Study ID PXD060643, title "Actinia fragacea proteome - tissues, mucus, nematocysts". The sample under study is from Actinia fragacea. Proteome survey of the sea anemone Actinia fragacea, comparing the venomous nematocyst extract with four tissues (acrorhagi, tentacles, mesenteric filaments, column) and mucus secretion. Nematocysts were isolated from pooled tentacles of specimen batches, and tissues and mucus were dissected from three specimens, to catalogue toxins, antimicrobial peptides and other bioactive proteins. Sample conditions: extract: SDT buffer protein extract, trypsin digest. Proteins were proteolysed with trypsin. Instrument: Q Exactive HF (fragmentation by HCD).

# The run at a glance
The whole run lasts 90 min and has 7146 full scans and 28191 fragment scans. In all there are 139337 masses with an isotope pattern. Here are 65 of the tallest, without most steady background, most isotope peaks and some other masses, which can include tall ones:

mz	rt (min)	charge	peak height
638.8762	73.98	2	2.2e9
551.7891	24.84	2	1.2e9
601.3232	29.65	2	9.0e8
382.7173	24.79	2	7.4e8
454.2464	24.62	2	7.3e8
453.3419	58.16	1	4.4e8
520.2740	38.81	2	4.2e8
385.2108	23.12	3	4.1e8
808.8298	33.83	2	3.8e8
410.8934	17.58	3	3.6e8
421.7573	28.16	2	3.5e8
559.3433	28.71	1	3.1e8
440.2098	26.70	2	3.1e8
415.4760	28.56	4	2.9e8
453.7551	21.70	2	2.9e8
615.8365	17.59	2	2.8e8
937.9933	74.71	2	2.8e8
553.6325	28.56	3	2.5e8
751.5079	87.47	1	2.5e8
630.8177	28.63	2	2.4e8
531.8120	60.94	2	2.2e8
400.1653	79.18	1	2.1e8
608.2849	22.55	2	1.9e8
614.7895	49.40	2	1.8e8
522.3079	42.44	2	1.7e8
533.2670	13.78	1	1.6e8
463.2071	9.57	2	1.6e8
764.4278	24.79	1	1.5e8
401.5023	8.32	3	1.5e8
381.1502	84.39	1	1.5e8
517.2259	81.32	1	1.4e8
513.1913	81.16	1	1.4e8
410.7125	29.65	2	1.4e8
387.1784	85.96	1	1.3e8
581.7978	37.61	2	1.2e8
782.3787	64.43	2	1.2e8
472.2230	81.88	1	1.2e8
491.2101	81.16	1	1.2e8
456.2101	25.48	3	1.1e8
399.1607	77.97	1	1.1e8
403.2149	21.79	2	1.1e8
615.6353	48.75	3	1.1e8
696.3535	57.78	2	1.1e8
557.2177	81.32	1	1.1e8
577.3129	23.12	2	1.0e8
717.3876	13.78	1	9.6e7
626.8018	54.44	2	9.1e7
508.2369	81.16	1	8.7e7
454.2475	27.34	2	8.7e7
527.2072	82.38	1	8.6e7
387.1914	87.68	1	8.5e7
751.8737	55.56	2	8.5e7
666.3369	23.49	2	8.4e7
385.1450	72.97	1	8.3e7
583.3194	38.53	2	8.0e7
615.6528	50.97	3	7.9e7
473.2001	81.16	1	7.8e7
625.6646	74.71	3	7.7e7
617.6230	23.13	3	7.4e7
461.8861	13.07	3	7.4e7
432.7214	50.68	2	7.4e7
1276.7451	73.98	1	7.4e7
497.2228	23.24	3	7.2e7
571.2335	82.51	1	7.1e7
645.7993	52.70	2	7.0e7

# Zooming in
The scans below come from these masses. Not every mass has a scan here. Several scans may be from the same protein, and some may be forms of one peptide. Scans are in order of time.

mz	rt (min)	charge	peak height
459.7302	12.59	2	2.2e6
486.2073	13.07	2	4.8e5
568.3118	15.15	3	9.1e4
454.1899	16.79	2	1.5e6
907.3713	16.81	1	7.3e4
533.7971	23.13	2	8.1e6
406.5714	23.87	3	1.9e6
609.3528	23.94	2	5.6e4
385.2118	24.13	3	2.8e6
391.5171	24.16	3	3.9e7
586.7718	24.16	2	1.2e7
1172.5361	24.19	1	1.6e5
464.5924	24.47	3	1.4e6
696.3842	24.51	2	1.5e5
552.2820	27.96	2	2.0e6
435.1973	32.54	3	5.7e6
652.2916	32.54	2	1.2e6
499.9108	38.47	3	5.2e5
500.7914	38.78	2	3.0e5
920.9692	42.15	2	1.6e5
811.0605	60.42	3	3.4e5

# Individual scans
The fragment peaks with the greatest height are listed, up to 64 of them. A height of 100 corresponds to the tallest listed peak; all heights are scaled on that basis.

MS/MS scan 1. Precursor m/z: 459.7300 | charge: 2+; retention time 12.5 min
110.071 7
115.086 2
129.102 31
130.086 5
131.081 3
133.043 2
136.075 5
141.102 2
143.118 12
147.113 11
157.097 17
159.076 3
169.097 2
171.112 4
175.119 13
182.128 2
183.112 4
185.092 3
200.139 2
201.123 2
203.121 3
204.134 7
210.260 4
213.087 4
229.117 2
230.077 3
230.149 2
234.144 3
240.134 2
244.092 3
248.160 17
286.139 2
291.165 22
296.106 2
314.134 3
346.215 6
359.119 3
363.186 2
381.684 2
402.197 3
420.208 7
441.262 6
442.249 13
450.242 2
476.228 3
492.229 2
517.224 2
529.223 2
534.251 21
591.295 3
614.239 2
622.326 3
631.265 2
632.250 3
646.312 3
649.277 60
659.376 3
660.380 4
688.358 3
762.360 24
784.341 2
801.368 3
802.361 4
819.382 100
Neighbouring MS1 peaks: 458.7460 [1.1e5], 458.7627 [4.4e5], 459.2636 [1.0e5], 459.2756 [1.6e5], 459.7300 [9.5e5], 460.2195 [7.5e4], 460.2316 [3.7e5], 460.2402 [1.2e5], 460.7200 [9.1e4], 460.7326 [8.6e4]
Peptide candidates:
- VGIDNESGK [confident]
Protein: DELTA-actitoxin-Afr1a (B9W5G6, Actinia fragacea)
Peak identities:
mz,ion
129.102,a(2)
130.086,y(1)-NH3
143.118,int GI-CO
147.113,y(1)
157.097,b(2)
171.112,int GI
201.123,int ID-CO
204.134,y(2)
229.117,int ID
230.077,int DN
244.092,int NE
286.139,int GID
291.165,y(3)
359.119,int DNE
381.684,y(7)^2
402.197,y(4)-H2O
420.208,y(4)
517.224,y(5)-NH3
534.251,y(5)
631.265,y(6)-H2O
632.250,y(6)-NH3
649.277,y(6)
762.360,y(7)
801.368,y(8)-H2O
802.361,y(8)-NH3
819.382,y(8)

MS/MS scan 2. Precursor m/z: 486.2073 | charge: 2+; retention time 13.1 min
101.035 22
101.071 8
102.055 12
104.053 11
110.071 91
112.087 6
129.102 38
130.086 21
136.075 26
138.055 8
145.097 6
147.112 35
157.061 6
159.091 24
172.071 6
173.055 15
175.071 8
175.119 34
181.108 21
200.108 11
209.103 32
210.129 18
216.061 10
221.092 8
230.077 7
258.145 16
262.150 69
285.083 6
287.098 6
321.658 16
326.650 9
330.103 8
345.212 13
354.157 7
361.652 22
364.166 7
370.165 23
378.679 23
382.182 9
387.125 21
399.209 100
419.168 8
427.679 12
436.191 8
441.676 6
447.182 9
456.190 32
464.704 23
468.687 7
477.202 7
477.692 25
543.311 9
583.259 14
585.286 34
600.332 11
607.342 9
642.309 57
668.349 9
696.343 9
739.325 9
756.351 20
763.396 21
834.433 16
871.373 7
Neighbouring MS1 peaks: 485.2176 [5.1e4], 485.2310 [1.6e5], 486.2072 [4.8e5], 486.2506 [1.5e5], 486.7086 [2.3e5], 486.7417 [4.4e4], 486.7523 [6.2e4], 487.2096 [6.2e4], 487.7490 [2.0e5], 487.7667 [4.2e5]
Peptide candidates:
- [+43.0058]-GDNGWHSR [fairly confident]
Protein: DELTA-actitoxin-Afr1a (B9W5G6, Actinia fragacea)
Peak identities:
mz,ion
101.035,b(1)
110.071,Imm-H
112.087,Imm-R-NH3
159.091,Imm-W
172.071,int NG
175.119,y(1)
216.061,b(2)
230.077,int DN
262.150,y(2)
287.098,int DNG
321.658,y(5)^2
330.103,b(3)
370.165,y(6)-NH3^2
378.679,y(6)^2
382.182,y(3)-NH3
387.125,b(4)
399.209,y(3)
427.679,y(7)-NH3^2
436.191,y(7)^2
477.202,prec-H2O^2
477.692,prec-NH3^2
585.286,y(4)
642.309,y(5)
739.325,y(6)-NH3
756.351,y(6)
871.373,y(7)

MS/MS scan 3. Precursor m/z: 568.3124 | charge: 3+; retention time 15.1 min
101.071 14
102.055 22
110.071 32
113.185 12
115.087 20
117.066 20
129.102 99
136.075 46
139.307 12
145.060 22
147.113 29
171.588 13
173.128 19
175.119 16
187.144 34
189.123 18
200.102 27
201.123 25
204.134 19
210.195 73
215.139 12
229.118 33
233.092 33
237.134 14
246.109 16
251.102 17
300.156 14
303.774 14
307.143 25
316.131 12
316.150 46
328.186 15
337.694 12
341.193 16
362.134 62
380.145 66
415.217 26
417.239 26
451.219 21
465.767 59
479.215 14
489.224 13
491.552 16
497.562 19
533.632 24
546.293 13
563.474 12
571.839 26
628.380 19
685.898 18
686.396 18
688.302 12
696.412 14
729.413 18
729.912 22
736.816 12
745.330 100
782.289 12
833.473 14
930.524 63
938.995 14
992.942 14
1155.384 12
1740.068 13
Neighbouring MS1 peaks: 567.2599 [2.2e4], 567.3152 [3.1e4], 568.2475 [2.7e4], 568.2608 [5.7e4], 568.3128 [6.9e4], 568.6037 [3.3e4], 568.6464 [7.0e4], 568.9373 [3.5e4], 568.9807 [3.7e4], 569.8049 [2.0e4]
Peptide candidates:
- SGTSDIVLPHK[+57.0215]VAHGK [leaning]
Protein: DELTA-actitoxin-Afr1a (B9W5G6, Actinia fragacea), if the peptide is right
Peak identities:
mz,ion
110.071,Imm-H
117.066,a(2)
129.102,y(1)-H2O
145.060,b(2)
147.113,y(1)
204.134,y(2)
246.109,b(3)
316.150,int SDI
328.186,int DIV
341.193,y(3)
415.217,int SDIV
417.239,y(7)^2
465.767,y(8)^2
571.839,y(10)^2
628.380,y(11)^2
685.898,y(12)^2
686.396,y(12)^2 M+1
696.412,y(6)
729.413,y(13)^2
729.912,y(13)^2 M+1
833.473,y(7)
930.524,y(8)

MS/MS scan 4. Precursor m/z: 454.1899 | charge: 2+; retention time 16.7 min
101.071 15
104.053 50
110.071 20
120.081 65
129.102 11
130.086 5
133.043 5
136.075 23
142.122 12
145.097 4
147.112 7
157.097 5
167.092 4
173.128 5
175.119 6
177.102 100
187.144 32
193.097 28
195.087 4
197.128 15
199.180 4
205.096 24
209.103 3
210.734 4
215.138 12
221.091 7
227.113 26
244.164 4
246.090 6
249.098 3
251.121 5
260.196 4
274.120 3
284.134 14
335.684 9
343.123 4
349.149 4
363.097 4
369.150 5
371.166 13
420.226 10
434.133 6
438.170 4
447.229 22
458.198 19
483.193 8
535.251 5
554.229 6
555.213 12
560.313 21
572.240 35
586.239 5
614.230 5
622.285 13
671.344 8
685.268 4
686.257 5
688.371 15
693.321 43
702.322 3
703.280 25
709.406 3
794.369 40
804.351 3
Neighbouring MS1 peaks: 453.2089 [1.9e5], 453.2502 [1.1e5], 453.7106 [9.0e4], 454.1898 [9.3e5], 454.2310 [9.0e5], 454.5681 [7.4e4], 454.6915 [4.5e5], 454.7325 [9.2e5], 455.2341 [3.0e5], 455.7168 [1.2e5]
Peptide candidates:
- GFMNSSGHA [confident]
Protein: DELTA-actitoxin-Afr1a (B9W5G6, Actinia fragacea)
Peak identities:
mz,ion
104.053,Imm-M
110.071,Imm-H
120.081,Imm-F
167.092,int GH-CO
177.102,a(2)
195.087,int GH
205.096,b(2)
209.103,y(2)-H2O
227.113,y(2)
246.090,int MN
284.134,y(3)
369.150,int SSGH
371.166,y(4)
458.198,y(5)
554.229,y(6)-H2O
555.213,y(6)-NH3
572.240,y(6)
685.268,y(7)-H2O
686.257,y(7)-NH3
703.280,y(7)

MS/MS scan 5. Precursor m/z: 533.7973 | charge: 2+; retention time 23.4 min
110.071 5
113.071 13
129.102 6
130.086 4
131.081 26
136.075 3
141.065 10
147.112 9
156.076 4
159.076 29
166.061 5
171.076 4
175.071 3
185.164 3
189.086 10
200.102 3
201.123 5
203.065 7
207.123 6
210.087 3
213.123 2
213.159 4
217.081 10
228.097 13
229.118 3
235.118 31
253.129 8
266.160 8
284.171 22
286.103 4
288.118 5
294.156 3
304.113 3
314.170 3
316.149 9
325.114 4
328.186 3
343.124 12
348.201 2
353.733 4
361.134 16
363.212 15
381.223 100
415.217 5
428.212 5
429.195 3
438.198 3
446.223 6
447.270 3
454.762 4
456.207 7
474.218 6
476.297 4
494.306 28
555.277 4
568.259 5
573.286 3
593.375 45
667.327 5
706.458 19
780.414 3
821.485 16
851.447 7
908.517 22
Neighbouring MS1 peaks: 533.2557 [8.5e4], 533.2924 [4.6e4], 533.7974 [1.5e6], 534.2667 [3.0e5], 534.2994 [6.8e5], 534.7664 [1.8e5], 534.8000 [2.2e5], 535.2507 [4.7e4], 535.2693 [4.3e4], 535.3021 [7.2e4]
Peptide candidates:
- GTSDIVLPHK [confident]
Protein: DELTA-actitoxin-Afr1a (B9W5G6, Actinia fragacea)
Peak identities:
mz,ion
110.071,Imm-H
129.102,y(1)-H2O
130.086,y(1)-NH3
131.081,a(2)
141.065,b(2)-H2O
147.112,y(1)
159.076,b(2)
171.076,int TS-H2O
175.071,int SD-CO
185.164,int IV-CO
189.086,int TS
201.123,int DI-CO
203.065,int SD
207.123,int PH-CO
213.159,int IV
228.097,b(3)-H2O
229.118,int DI
235.118,int PH
266.160,y(2)-H2O
284.171,y(2)
286.103,int TSD-H2O
304.113,int TSD
316.149,int SDI
328.186,int DIV
343.124,b(4)-H2O
348.201,int LPH
353.733,y(6)^2
361.134,b(4)
363.212,y(3)-H2O
381.223,y(3)
415.217,int SDIV
446.223,a(5)
447.270,int VLPH
454.762,y(8)^2
456.207,b(5)-H2O
474.218,b(5)
476.297,y(4)-H2O
494.306,y(4)
555.277,b(6)-H2O
573.286,b(6)
593.375,y(5)
706.458,y(6)
821.485,y(7)
908.517,y(8)

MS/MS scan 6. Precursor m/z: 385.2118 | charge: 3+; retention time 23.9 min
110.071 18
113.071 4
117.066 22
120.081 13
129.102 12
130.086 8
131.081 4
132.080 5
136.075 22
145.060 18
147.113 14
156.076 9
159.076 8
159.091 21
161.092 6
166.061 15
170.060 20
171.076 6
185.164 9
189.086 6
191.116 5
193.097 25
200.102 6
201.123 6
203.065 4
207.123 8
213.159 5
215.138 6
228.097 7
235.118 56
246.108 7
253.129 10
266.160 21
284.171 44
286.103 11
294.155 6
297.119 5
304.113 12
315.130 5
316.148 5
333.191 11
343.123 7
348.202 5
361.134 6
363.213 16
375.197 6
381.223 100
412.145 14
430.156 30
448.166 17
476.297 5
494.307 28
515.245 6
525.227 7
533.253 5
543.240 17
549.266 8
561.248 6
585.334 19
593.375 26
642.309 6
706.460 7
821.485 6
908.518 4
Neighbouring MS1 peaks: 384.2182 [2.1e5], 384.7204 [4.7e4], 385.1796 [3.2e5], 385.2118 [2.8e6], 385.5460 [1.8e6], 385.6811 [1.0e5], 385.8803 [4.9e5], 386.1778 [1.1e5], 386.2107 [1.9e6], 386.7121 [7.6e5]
Compared with scan 5, the neutral mass is about 87.03 Da heavier. The peaks in common include scan 5's y(1), y(2), y(3), y(4), y(5), y(6), y(7) and y(8). Moved by the same mass: that scan's b(2) to 246.108 (b(3) here), b(4) to 448.166 (b(5) here), b(5) to 561.248 (b(6) here).
Peptide candidates:
- SGTSDIVLPHK [confident]
Protein: DELTA-actitoxin-Afr1a (B9W5G6, Actinia fragacea)
Peak identities:
mz,ion
110.071,Imm-H
117.066,a(2)
129.102,y(1)-H2O
130.086,y(1)-NH3
131.081,int GT-CO
145.060,b(2)
147.113,y(1)
159.076,int GT
161.092,int TS-CO
171.076,int TS-H2O
185.164,int IV-CO
189.086,int TS
191.116,y(3)^2
203.065,int SD
207.123,int PH-CO
213.159,int IV
228.097,b(3)-H2O
235.118,int PH
246.108,b(3)
266.160,y(2)-H2O
284.171,y(2)
286.103,int TSD-H2O
304.113,int TSD
315.130,b(4)-H2O
316.148,int SDI
348.202,int LPH
361.134,int GTSD
363.213,y(3)-H2O
381.223,y(3)
430.156,b(5)-H2O
448.166,b(5)
476.297,y(4)-H2O
494.307,y(4)
533.253,a(6)
543.240,b(6)-H2O
561.248,b(6)
593.375,y(5)
642.309,b(7)-H2O
706.460,y(6)
821.485,y(7)
908.518,y(8)

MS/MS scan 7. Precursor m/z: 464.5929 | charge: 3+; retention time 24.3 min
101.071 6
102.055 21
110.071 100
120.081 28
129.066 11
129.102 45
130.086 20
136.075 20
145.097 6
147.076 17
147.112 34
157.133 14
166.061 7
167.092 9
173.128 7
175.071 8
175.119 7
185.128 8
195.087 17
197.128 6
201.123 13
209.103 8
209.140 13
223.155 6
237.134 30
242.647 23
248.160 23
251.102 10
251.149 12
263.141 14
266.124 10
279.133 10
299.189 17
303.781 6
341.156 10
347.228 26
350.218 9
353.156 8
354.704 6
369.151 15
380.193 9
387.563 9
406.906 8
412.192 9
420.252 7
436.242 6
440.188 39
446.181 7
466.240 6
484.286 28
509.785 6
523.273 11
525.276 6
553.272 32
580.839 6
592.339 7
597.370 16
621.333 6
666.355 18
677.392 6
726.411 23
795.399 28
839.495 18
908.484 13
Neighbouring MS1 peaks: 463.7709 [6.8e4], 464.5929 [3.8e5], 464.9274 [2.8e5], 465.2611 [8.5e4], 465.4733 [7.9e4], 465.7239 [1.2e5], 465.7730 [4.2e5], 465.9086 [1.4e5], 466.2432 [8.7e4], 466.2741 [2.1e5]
Peptide candidates:
- SSGHAILEIHVTK [confident]
Protein: DELTA-actitoxin-Afr1a (B9W5G6, Actinia fragacea)
Peak identities:
mz,ion
102.055,Imm-E
110.071,Imm-H
129.102,y(1)-H2O
130.086,y(1)-NH3
147.076,a(2)
147.112,y(1)
157.133,int AI-CO
167.092,int GH-CO
173.128,int VT-CO
175.071,b(2)
185.128,int AI
195.087,int GH
201.123,int VT
209.103,int HA
209.140,int HV-CO
223.155,int IH-CO
237.134,int HV
242.647,y(4)^2
248.160,y(2)
251.149,int IH
266.124,int GHA
299.189,y(5)^2
341.156,a(4)
347.228,y(3)
350.218,int IHV
353.156,int SGHA
354.704,y(6)-H2O^2
369.151,b(4)
380.193,int EIH
387.563,y(10)^3
412.192,a(5)
420.252,y(7)^2
440.188,b(5)
484.286,y(4)
523.273,b(10)^2
525.276,a(6)
553.272,b(6)
580.839,y(10)^2
597.370,y(5)
666.355,b(7)
726.411,y(6)
795.399,b(8)
839.495,y(7)
908.484,b(9)

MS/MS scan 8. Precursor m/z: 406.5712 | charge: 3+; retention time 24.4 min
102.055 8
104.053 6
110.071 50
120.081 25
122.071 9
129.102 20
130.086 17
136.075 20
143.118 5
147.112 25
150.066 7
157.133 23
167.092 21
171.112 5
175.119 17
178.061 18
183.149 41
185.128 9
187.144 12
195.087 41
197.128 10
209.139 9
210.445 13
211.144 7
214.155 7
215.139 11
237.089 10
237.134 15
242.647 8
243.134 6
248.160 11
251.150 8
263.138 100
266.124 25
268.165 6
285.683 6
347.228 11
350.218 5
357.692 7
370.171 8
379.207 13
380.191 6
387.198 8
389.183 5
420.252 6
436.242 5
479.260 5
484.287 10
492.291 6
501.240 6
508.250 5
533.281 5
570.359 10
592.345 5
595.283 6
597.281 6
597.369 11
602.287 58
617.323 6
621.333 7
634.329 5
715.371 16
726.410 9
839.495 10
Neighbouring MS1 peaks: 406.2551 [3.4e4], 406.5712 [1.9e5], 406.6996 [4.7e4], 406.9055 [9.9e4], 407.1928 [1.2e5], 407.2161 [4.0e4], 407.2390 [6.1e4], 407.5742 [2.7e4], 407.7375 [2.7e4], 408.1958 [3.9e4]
Relative to scan 7, the neutral mass is about 174.07 Da lighter. Shared peaks include scan 7's y(2), y(3), y(4), y(4)^2, y(5), y(6), y(7) and y(7)^2. Moved by the same mass: scan 7's b(4) to 195.087 (b(2) here), b(5) to 266.124 (b(3) here), b(6) to 379.207 (b(4) here), b(7) to 492.291 (b(5) here), b(8) to 621.333 (b(6) here).
Peptide candidates:
- GHAILEIHVTK [confident]
Protein: DELTA-actitoxin-Afr1a (B9W5G6, Actinia fragacea)
Peak identities:
mz,ion
102.055,Imm-E
110.071,Imm-H
129.102,y(1)-H2O
130.086,y(1)-NH3
147.112,y(1)
167.092,a(2)
195.087,b(2)
242.647,y(4)^2
248.160,y(2)
266.124,b(3)
347.228,y(3)
350.218,int IHV
379.207,b(4)
380.191,int EIH
420.252,y(7)^2
436.242,b(8)^2
479.260,int EIHV
484.287,y(4)
492.291,b(5)
597.369,y(5)
621.333,b(6)
726.410,y(6)
839.495,y(7)

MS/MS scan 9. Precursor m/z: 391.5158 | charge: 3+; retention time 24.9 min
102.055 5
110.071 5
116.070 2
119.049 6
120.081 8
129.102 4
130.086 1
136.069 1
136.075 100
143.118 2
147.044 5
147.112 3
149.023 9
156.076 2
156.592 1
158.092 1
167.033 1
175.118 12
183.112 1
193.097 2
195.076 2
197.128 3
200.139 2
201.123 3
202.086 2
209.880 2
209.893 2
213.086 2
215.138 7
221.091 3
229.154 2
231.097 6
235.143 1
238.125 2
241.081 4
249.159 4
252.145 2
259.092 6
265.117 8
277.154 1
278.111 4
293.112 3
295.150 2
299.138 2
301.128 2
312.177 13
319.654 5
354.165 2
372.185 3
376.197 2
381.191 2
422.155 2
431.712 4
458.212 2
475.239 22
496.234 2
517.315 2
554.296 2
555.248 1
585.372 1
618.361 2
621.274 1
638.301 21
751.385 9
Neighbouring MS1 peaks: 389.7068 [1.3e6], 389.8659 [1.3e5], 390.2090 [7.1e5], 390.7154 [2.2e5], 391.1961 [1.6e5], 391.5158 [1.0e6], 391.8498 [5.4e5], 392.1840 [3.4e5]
Peptide candidates:
- YEELYYHR [confident]
Protein: DELTA-actitoxin-Afr1a (B9W5G6, Actinia fragacea)
Peak identities:
mz,ion
102.055,Imm-E
110.071,Imm-H
136.075,Imm-Y
156.592,y(2)^2
158.092,y(1)-NH3
175.118,y(1)
231.097,int EE-CO
238.125,y(3)^2
241.081,int EE-H2O
249.159,int LY-CO
259.092,int EE
265.117,a(2)
277.154,int LY
293.112,b(2)
295.150,y(2)-NH3
301.128,int YH
312.177,y(2)
319.654,y(4)^2
376.197,y(5)^2
422.155,b(3)
431.712,y(6)-H2O^2
458.212,y(3)-NH3
475.239,y(3)
496.234,y(7)-H2O^2
621.274,y(4)-NH3
638.301,y(4)
751.385,y(5)

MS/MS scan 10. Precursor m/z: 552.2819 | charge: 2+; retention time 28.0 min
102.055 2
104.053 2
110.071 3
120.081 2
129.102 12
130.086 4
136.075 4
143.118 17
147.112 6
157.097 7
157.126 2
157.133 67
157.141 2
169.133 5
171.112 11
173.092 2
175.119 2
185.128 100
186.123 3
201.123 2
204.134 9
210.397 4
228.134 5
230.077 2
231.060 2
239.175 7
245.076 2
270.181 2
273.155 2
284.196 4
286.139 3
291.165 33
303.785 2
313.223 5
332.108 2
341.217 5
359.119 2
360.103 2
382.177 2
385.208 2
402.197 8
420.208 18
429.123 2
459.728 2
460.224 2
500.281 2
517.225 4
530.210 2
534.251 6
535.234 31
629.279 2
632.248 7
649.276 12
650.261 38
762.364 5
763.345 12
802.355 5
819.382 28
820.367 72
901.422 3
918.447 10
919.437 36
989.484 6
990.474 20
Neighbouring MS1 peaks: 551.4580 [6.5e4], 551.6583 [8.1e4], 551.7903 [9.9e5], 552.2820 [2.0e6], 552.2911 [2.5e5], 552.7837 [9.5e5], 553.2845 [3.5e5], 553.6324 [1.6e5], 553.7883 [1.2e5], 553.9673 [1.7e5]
Relative to scan 1, this peptide measures about 185.10 Da heavier. Recurring here: that scan's y(1), y(2), y(3) and y(4).
Peptide candidates:
- IAVGIDN[+0.9840]ESGK [confident]
Protein: DELTA-actitoxin-Afr1a (B9W5G6, Actinia fragacea)
Peak identities:
mz,ion
102.055,Imm-E
129.102,y(1)-H2O
130.086,y(1)-NH3
143.118,int AV-CO
147.112,y(1)
157.097,int VG
157.133,a(2)
171.112,int AV
185.128,b(2)
186.123,y(2)-H2O
204.134,y(2)
228.134,int AVG
231.060,int DN[+0.9840]
245.076,int N[+0.9840]E
270.181,int VGI
273.155,y(3)-H2O
284.196,b(3)
286.139,int GID
291.165,y(3)
313.223,a(4)
332.108,int N[+0.9840]ES
341.217,b(4)
360.103,int DN[+0.9840]E
382.177,y(7)^2
385.208,int VGID
402.197,y(4)-H2O
420.208,y(4)
460.224,y(9)^2
517.225,y(5)-H2O
535.234,y(5)
632.248,y(6)-H2O
650.261,y(6)
763.345,y(7)
802.355,y(8)-H2O
820.367,y(8)
901.422,y(9)-H2O
919.437,y(9)
990.474,y(10)

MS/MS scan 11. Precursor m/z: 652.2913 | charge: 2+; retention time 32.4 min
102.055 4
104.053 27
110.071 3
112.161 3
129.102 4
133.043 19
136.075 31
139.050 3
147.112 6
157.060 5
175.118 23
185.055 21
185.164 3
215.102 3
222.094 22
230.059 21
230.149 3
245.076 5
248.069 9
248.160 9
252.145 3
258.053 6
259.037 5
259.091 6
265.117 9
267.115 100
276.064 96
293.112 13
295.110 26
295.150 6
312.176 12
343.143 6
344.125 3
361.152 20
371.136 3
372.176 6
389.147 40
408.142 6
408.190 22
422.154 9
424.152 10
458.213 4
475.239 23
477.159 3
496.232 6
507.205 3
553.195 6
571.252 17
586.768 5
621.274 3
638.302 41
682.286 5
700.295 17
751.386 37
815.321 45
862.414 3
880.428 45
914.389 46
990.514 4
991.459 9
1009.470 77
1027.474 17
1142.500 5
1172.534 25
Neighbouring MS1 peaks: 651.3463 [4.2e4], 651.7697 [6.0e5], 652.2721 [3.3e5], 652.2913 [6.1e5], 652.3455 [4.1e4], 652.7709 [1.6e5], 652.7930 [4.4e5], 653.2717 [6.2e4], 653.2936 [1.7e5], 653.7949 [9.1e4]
Relative to scan 9, this peptide measures about 131.04 Da heavier. The peaks in common include scan 9's y(1), y(2), y(3), y(4) and y(5). Moved by the same mass: that scan's b(2) to 424.152 (b(3) here), b(3) to 553.195 (b(4) here).
Peptide candidates:
- MYEELYYHR [confident]
Protein: DELTA-actitoxin-Afr1a (B9W5G6, Actinia fragacea)
Peak identities:
mz,ion
102.055,Imm-E
104.053,Imm-M
110.071,Imm-H
136.075,Imm-Y
175.118,y(1)
259.091,int EE
265.117,int YE-CO
267.115,a(2)
293.112,int YE
295.110,b(2)
295.150,y(2)-NH3
312.176,y(2)
372.176,int EEL
422.154,int YEE
424.152,b(3)
458.213,y(3)-NH3
475.239,y(3)
496.232,y(7)-H2O^2
553.195,b(4)
586.768,y(8)^2
621.274,y(4)-NH3
638.302,y(4)
751.386,y(5)
862.414,y(6)-H2O
880.428,y(6)
991.459,y(7)-H2O
1009.470,y(7)
1172.534,y(8)

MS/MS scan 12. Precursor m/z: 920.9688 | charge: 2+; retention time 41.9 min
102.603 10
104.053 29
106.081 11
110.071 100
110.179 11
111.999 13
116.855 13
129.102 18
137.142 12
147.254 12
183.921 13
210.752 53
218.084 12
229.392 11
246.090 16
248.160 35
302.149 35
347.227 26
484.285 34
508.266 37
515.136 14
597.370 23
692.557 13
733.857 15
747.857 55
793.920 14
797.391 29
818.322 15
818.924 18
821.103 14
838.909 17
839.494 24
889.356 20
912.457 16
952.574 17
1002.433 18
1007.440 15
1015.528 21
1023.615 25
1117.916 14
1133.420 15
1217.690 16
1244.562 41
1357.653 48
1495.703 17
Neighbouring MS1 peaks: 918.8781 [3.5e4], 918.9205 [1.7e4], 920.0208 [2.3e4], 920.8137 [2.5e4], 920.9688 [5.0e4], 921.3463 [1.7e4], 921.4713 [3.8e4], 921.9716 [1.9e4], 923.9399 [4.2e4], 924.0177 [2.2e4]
Compared with scan 7, the neutral mass is about 449.17 Da heavier. Shared peaks include scan 7's y(2), y(3), y(4), y(5) and y(7). Moved by the same mass: scan 7's b(4) to 818.322 (b(8) here), b(5) to 889.356 (b(9) here), b(6) to 1002.433 (b(10) here), b(8) to 1244.562 (b(12) here), b(9) to 1357.653 (b(13) here).
Peptide candidates:
- GFMNSSGHAILEIHVTK [confident]
Protein: DELTA-actitoxin-Afr1a (B9W5G6, Actinia fragacea)
Peak identities:
mz,ion
104.053,Imm-M
110.071,Imm-H
129.102,y(1)-H2O
246.090,int MN
248.160,y(2)
347.227,y(3)
484.285,y(4)
597.370,y(5)
747.857,b(14)^2
797.391,b(15)^2
818.322,b(8)
818.924,y(15)^2
838.909,b(16)-H2O^2
839.494,y(7)
889.356,b(9)
912.457,prec-NH3^2
952.574,y(8)
1002.433,b(10)
1023.615,y(9)
1217.690,y(11)
1244.562,b(12)
1357.653,b(13)

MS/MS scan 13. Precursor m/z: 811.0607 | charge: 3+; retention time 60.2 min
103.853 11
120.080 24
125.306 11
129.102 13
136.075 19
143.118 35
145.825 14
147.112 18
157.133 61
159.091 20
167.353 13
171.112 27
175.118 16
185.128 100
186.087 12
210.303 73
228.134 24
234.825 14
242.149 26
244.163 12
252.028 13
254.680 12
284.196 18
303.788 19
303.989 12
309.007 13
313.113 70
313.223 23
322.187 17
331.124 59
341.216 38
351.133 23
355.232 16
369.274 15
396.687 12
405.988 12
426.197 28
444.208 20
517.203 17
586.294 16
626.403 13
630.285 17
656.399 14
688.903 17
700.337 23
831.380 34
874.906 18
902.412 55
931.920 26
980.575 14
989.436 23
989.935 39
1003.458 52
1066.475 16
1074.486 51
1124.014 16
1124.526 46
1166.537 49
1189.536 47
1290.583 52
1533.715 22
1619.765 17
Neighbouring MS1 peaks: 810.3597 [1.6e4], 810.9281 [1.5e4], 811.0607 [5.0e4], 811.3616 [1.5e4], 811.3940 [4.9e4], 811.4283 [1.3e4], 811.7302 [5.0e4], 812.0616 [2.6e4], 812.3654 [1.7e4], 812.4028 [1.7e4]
Compared with scan 10, the neutral mass is about 1327.61 Da heavier. The peaks in common include that scan's b(2), b(3) and b(4). Shifted by that mass, divided by the ion's charge: scan 10's y(9)^2 to 1124.014 (y(19)^2 here).
Peptide candidates:
- IAVGIDNESGK[+57.0215]TWTAMNTYFR [leaning]
Protein: DELTA-actitoxin-Afr1a (B9W5G6, Actinia fragacea), if the peptide is right
Peak identities:
mz,ion
120.080,Imm-F
136.075,Imm-Y
143.118,int AV-CO
157.133,a(2)
159.091,Imm-W
171.112,int AV
175.118,y(1)
185.128,b(2)
228.134,int AVG
284.196,b(3)
313.113,int NES-H2O
313.223,a(4)
322.187,y(2)
331.124,int NES
341.216,b(4)
586.294,y(4)
700.337,y(5)
831.380,y(6)
874.906,y(14)^2
902.412,y(7)
931.920,y(15)^2
989.436,y(16)^2
989.935,y(16)^2 M+1
1003.458,y(8)
1074.486,y(18)^2
1124.014,y(19)^2
1189.536,y(9)
1290.583,y(10)
1619.765,y(13)

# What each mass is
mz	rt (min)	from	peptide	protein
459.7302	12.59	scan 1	VGIDNESGK	DELTA-actitoxin-Afr1a (B9W5G6)
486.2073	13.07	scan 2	[+43.0058]-GDNGWHSR	DELTA-actitoxin-Afr1a (B9W5G6)
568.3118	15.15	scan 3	SGTSDIVLPHK[+57.0215]VAHGK (uncertain)	DELTA-actitoxin-Afr1a (B9W5G6), if the peptide is right
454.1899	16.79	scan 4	GFMNSSGHA	DELTA-actitoxin-Afr1a (B9W5G6)
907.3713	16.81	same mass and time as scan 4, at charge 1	GFMNSSGHA	DELTA-actitoxin-Afr1a (B9W5G6)
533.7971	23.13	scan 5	GTSDIVLPHK	DELTA-actitoxin-Afr1a (B9W5G6)
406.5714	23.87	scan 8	GHAILEIHVTK	DELTA-actitoxin-Afr1a (B9W5G6)
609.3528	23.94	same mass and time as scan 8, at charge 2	GHAILEIHVTK	DELTA-actitoxin-Afr1a (B9W5G6)
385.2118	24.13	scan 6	SGTSDIVLPHK	DELTA-actitoxin-Afr1a (B9W5G6)
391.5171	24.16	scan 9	YEELYYHR	DELTA-actitoxin-Afr1a (B9W5G6)
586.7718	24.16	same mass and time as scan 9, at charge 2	YEELYYHR	DELTA-actitoxin-Afr1a (B9W5G6)
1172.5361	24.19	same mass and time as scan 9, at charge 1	YEELYYHR	DELTA-actitoxin-Afr1a (B9W5G6)
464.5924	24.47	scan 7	SSGHAILEIHVTK	DELTA-actitoxin-Afr1a (B9W5G6)
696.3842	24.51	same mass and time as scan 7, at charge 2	SSGHAILEIHVTK	DELTA-actitoxin-Afr1a (B9W5G6)
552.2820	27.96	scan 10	IAVGIDN[+0.9840]ESGK	DELTA-actitoxin-Afr1a (B9W5G6)
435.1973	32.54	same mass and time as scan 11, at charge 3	MYEELYYHR	DELTA-actitoxin-Afr1a (B9W5G6)
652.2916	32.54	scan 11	MYEELYYHR	DELTA-actitoxin-Afr1a (B9W5G6)
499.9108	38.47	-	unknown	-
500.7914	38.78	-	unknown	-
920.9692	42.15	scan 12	GFMNSSGHAILEIHVTK	DELTA-actitoxin-Afr1a (B9W5G6)
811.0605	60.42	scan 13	IAVGIDNESGK[+57.0215]TWTAMNTYFR (uncertain)	DELTA-actitoxin-Afr1a (B9W5G6), if the peptide is right

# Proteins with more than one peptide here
- Scans 1, 2, 4, 5, 6, 7, 8, 9, 10, 11 and 12: 11 peptides of DELTA-actitoxin-Afr1a (B9W5G6, Actinia fragacea). These scans cover residues 33-43, 54-64, 132-140, 145-152 and 162-178 of its 179 residues. Scans 3 and 13 may belong here too.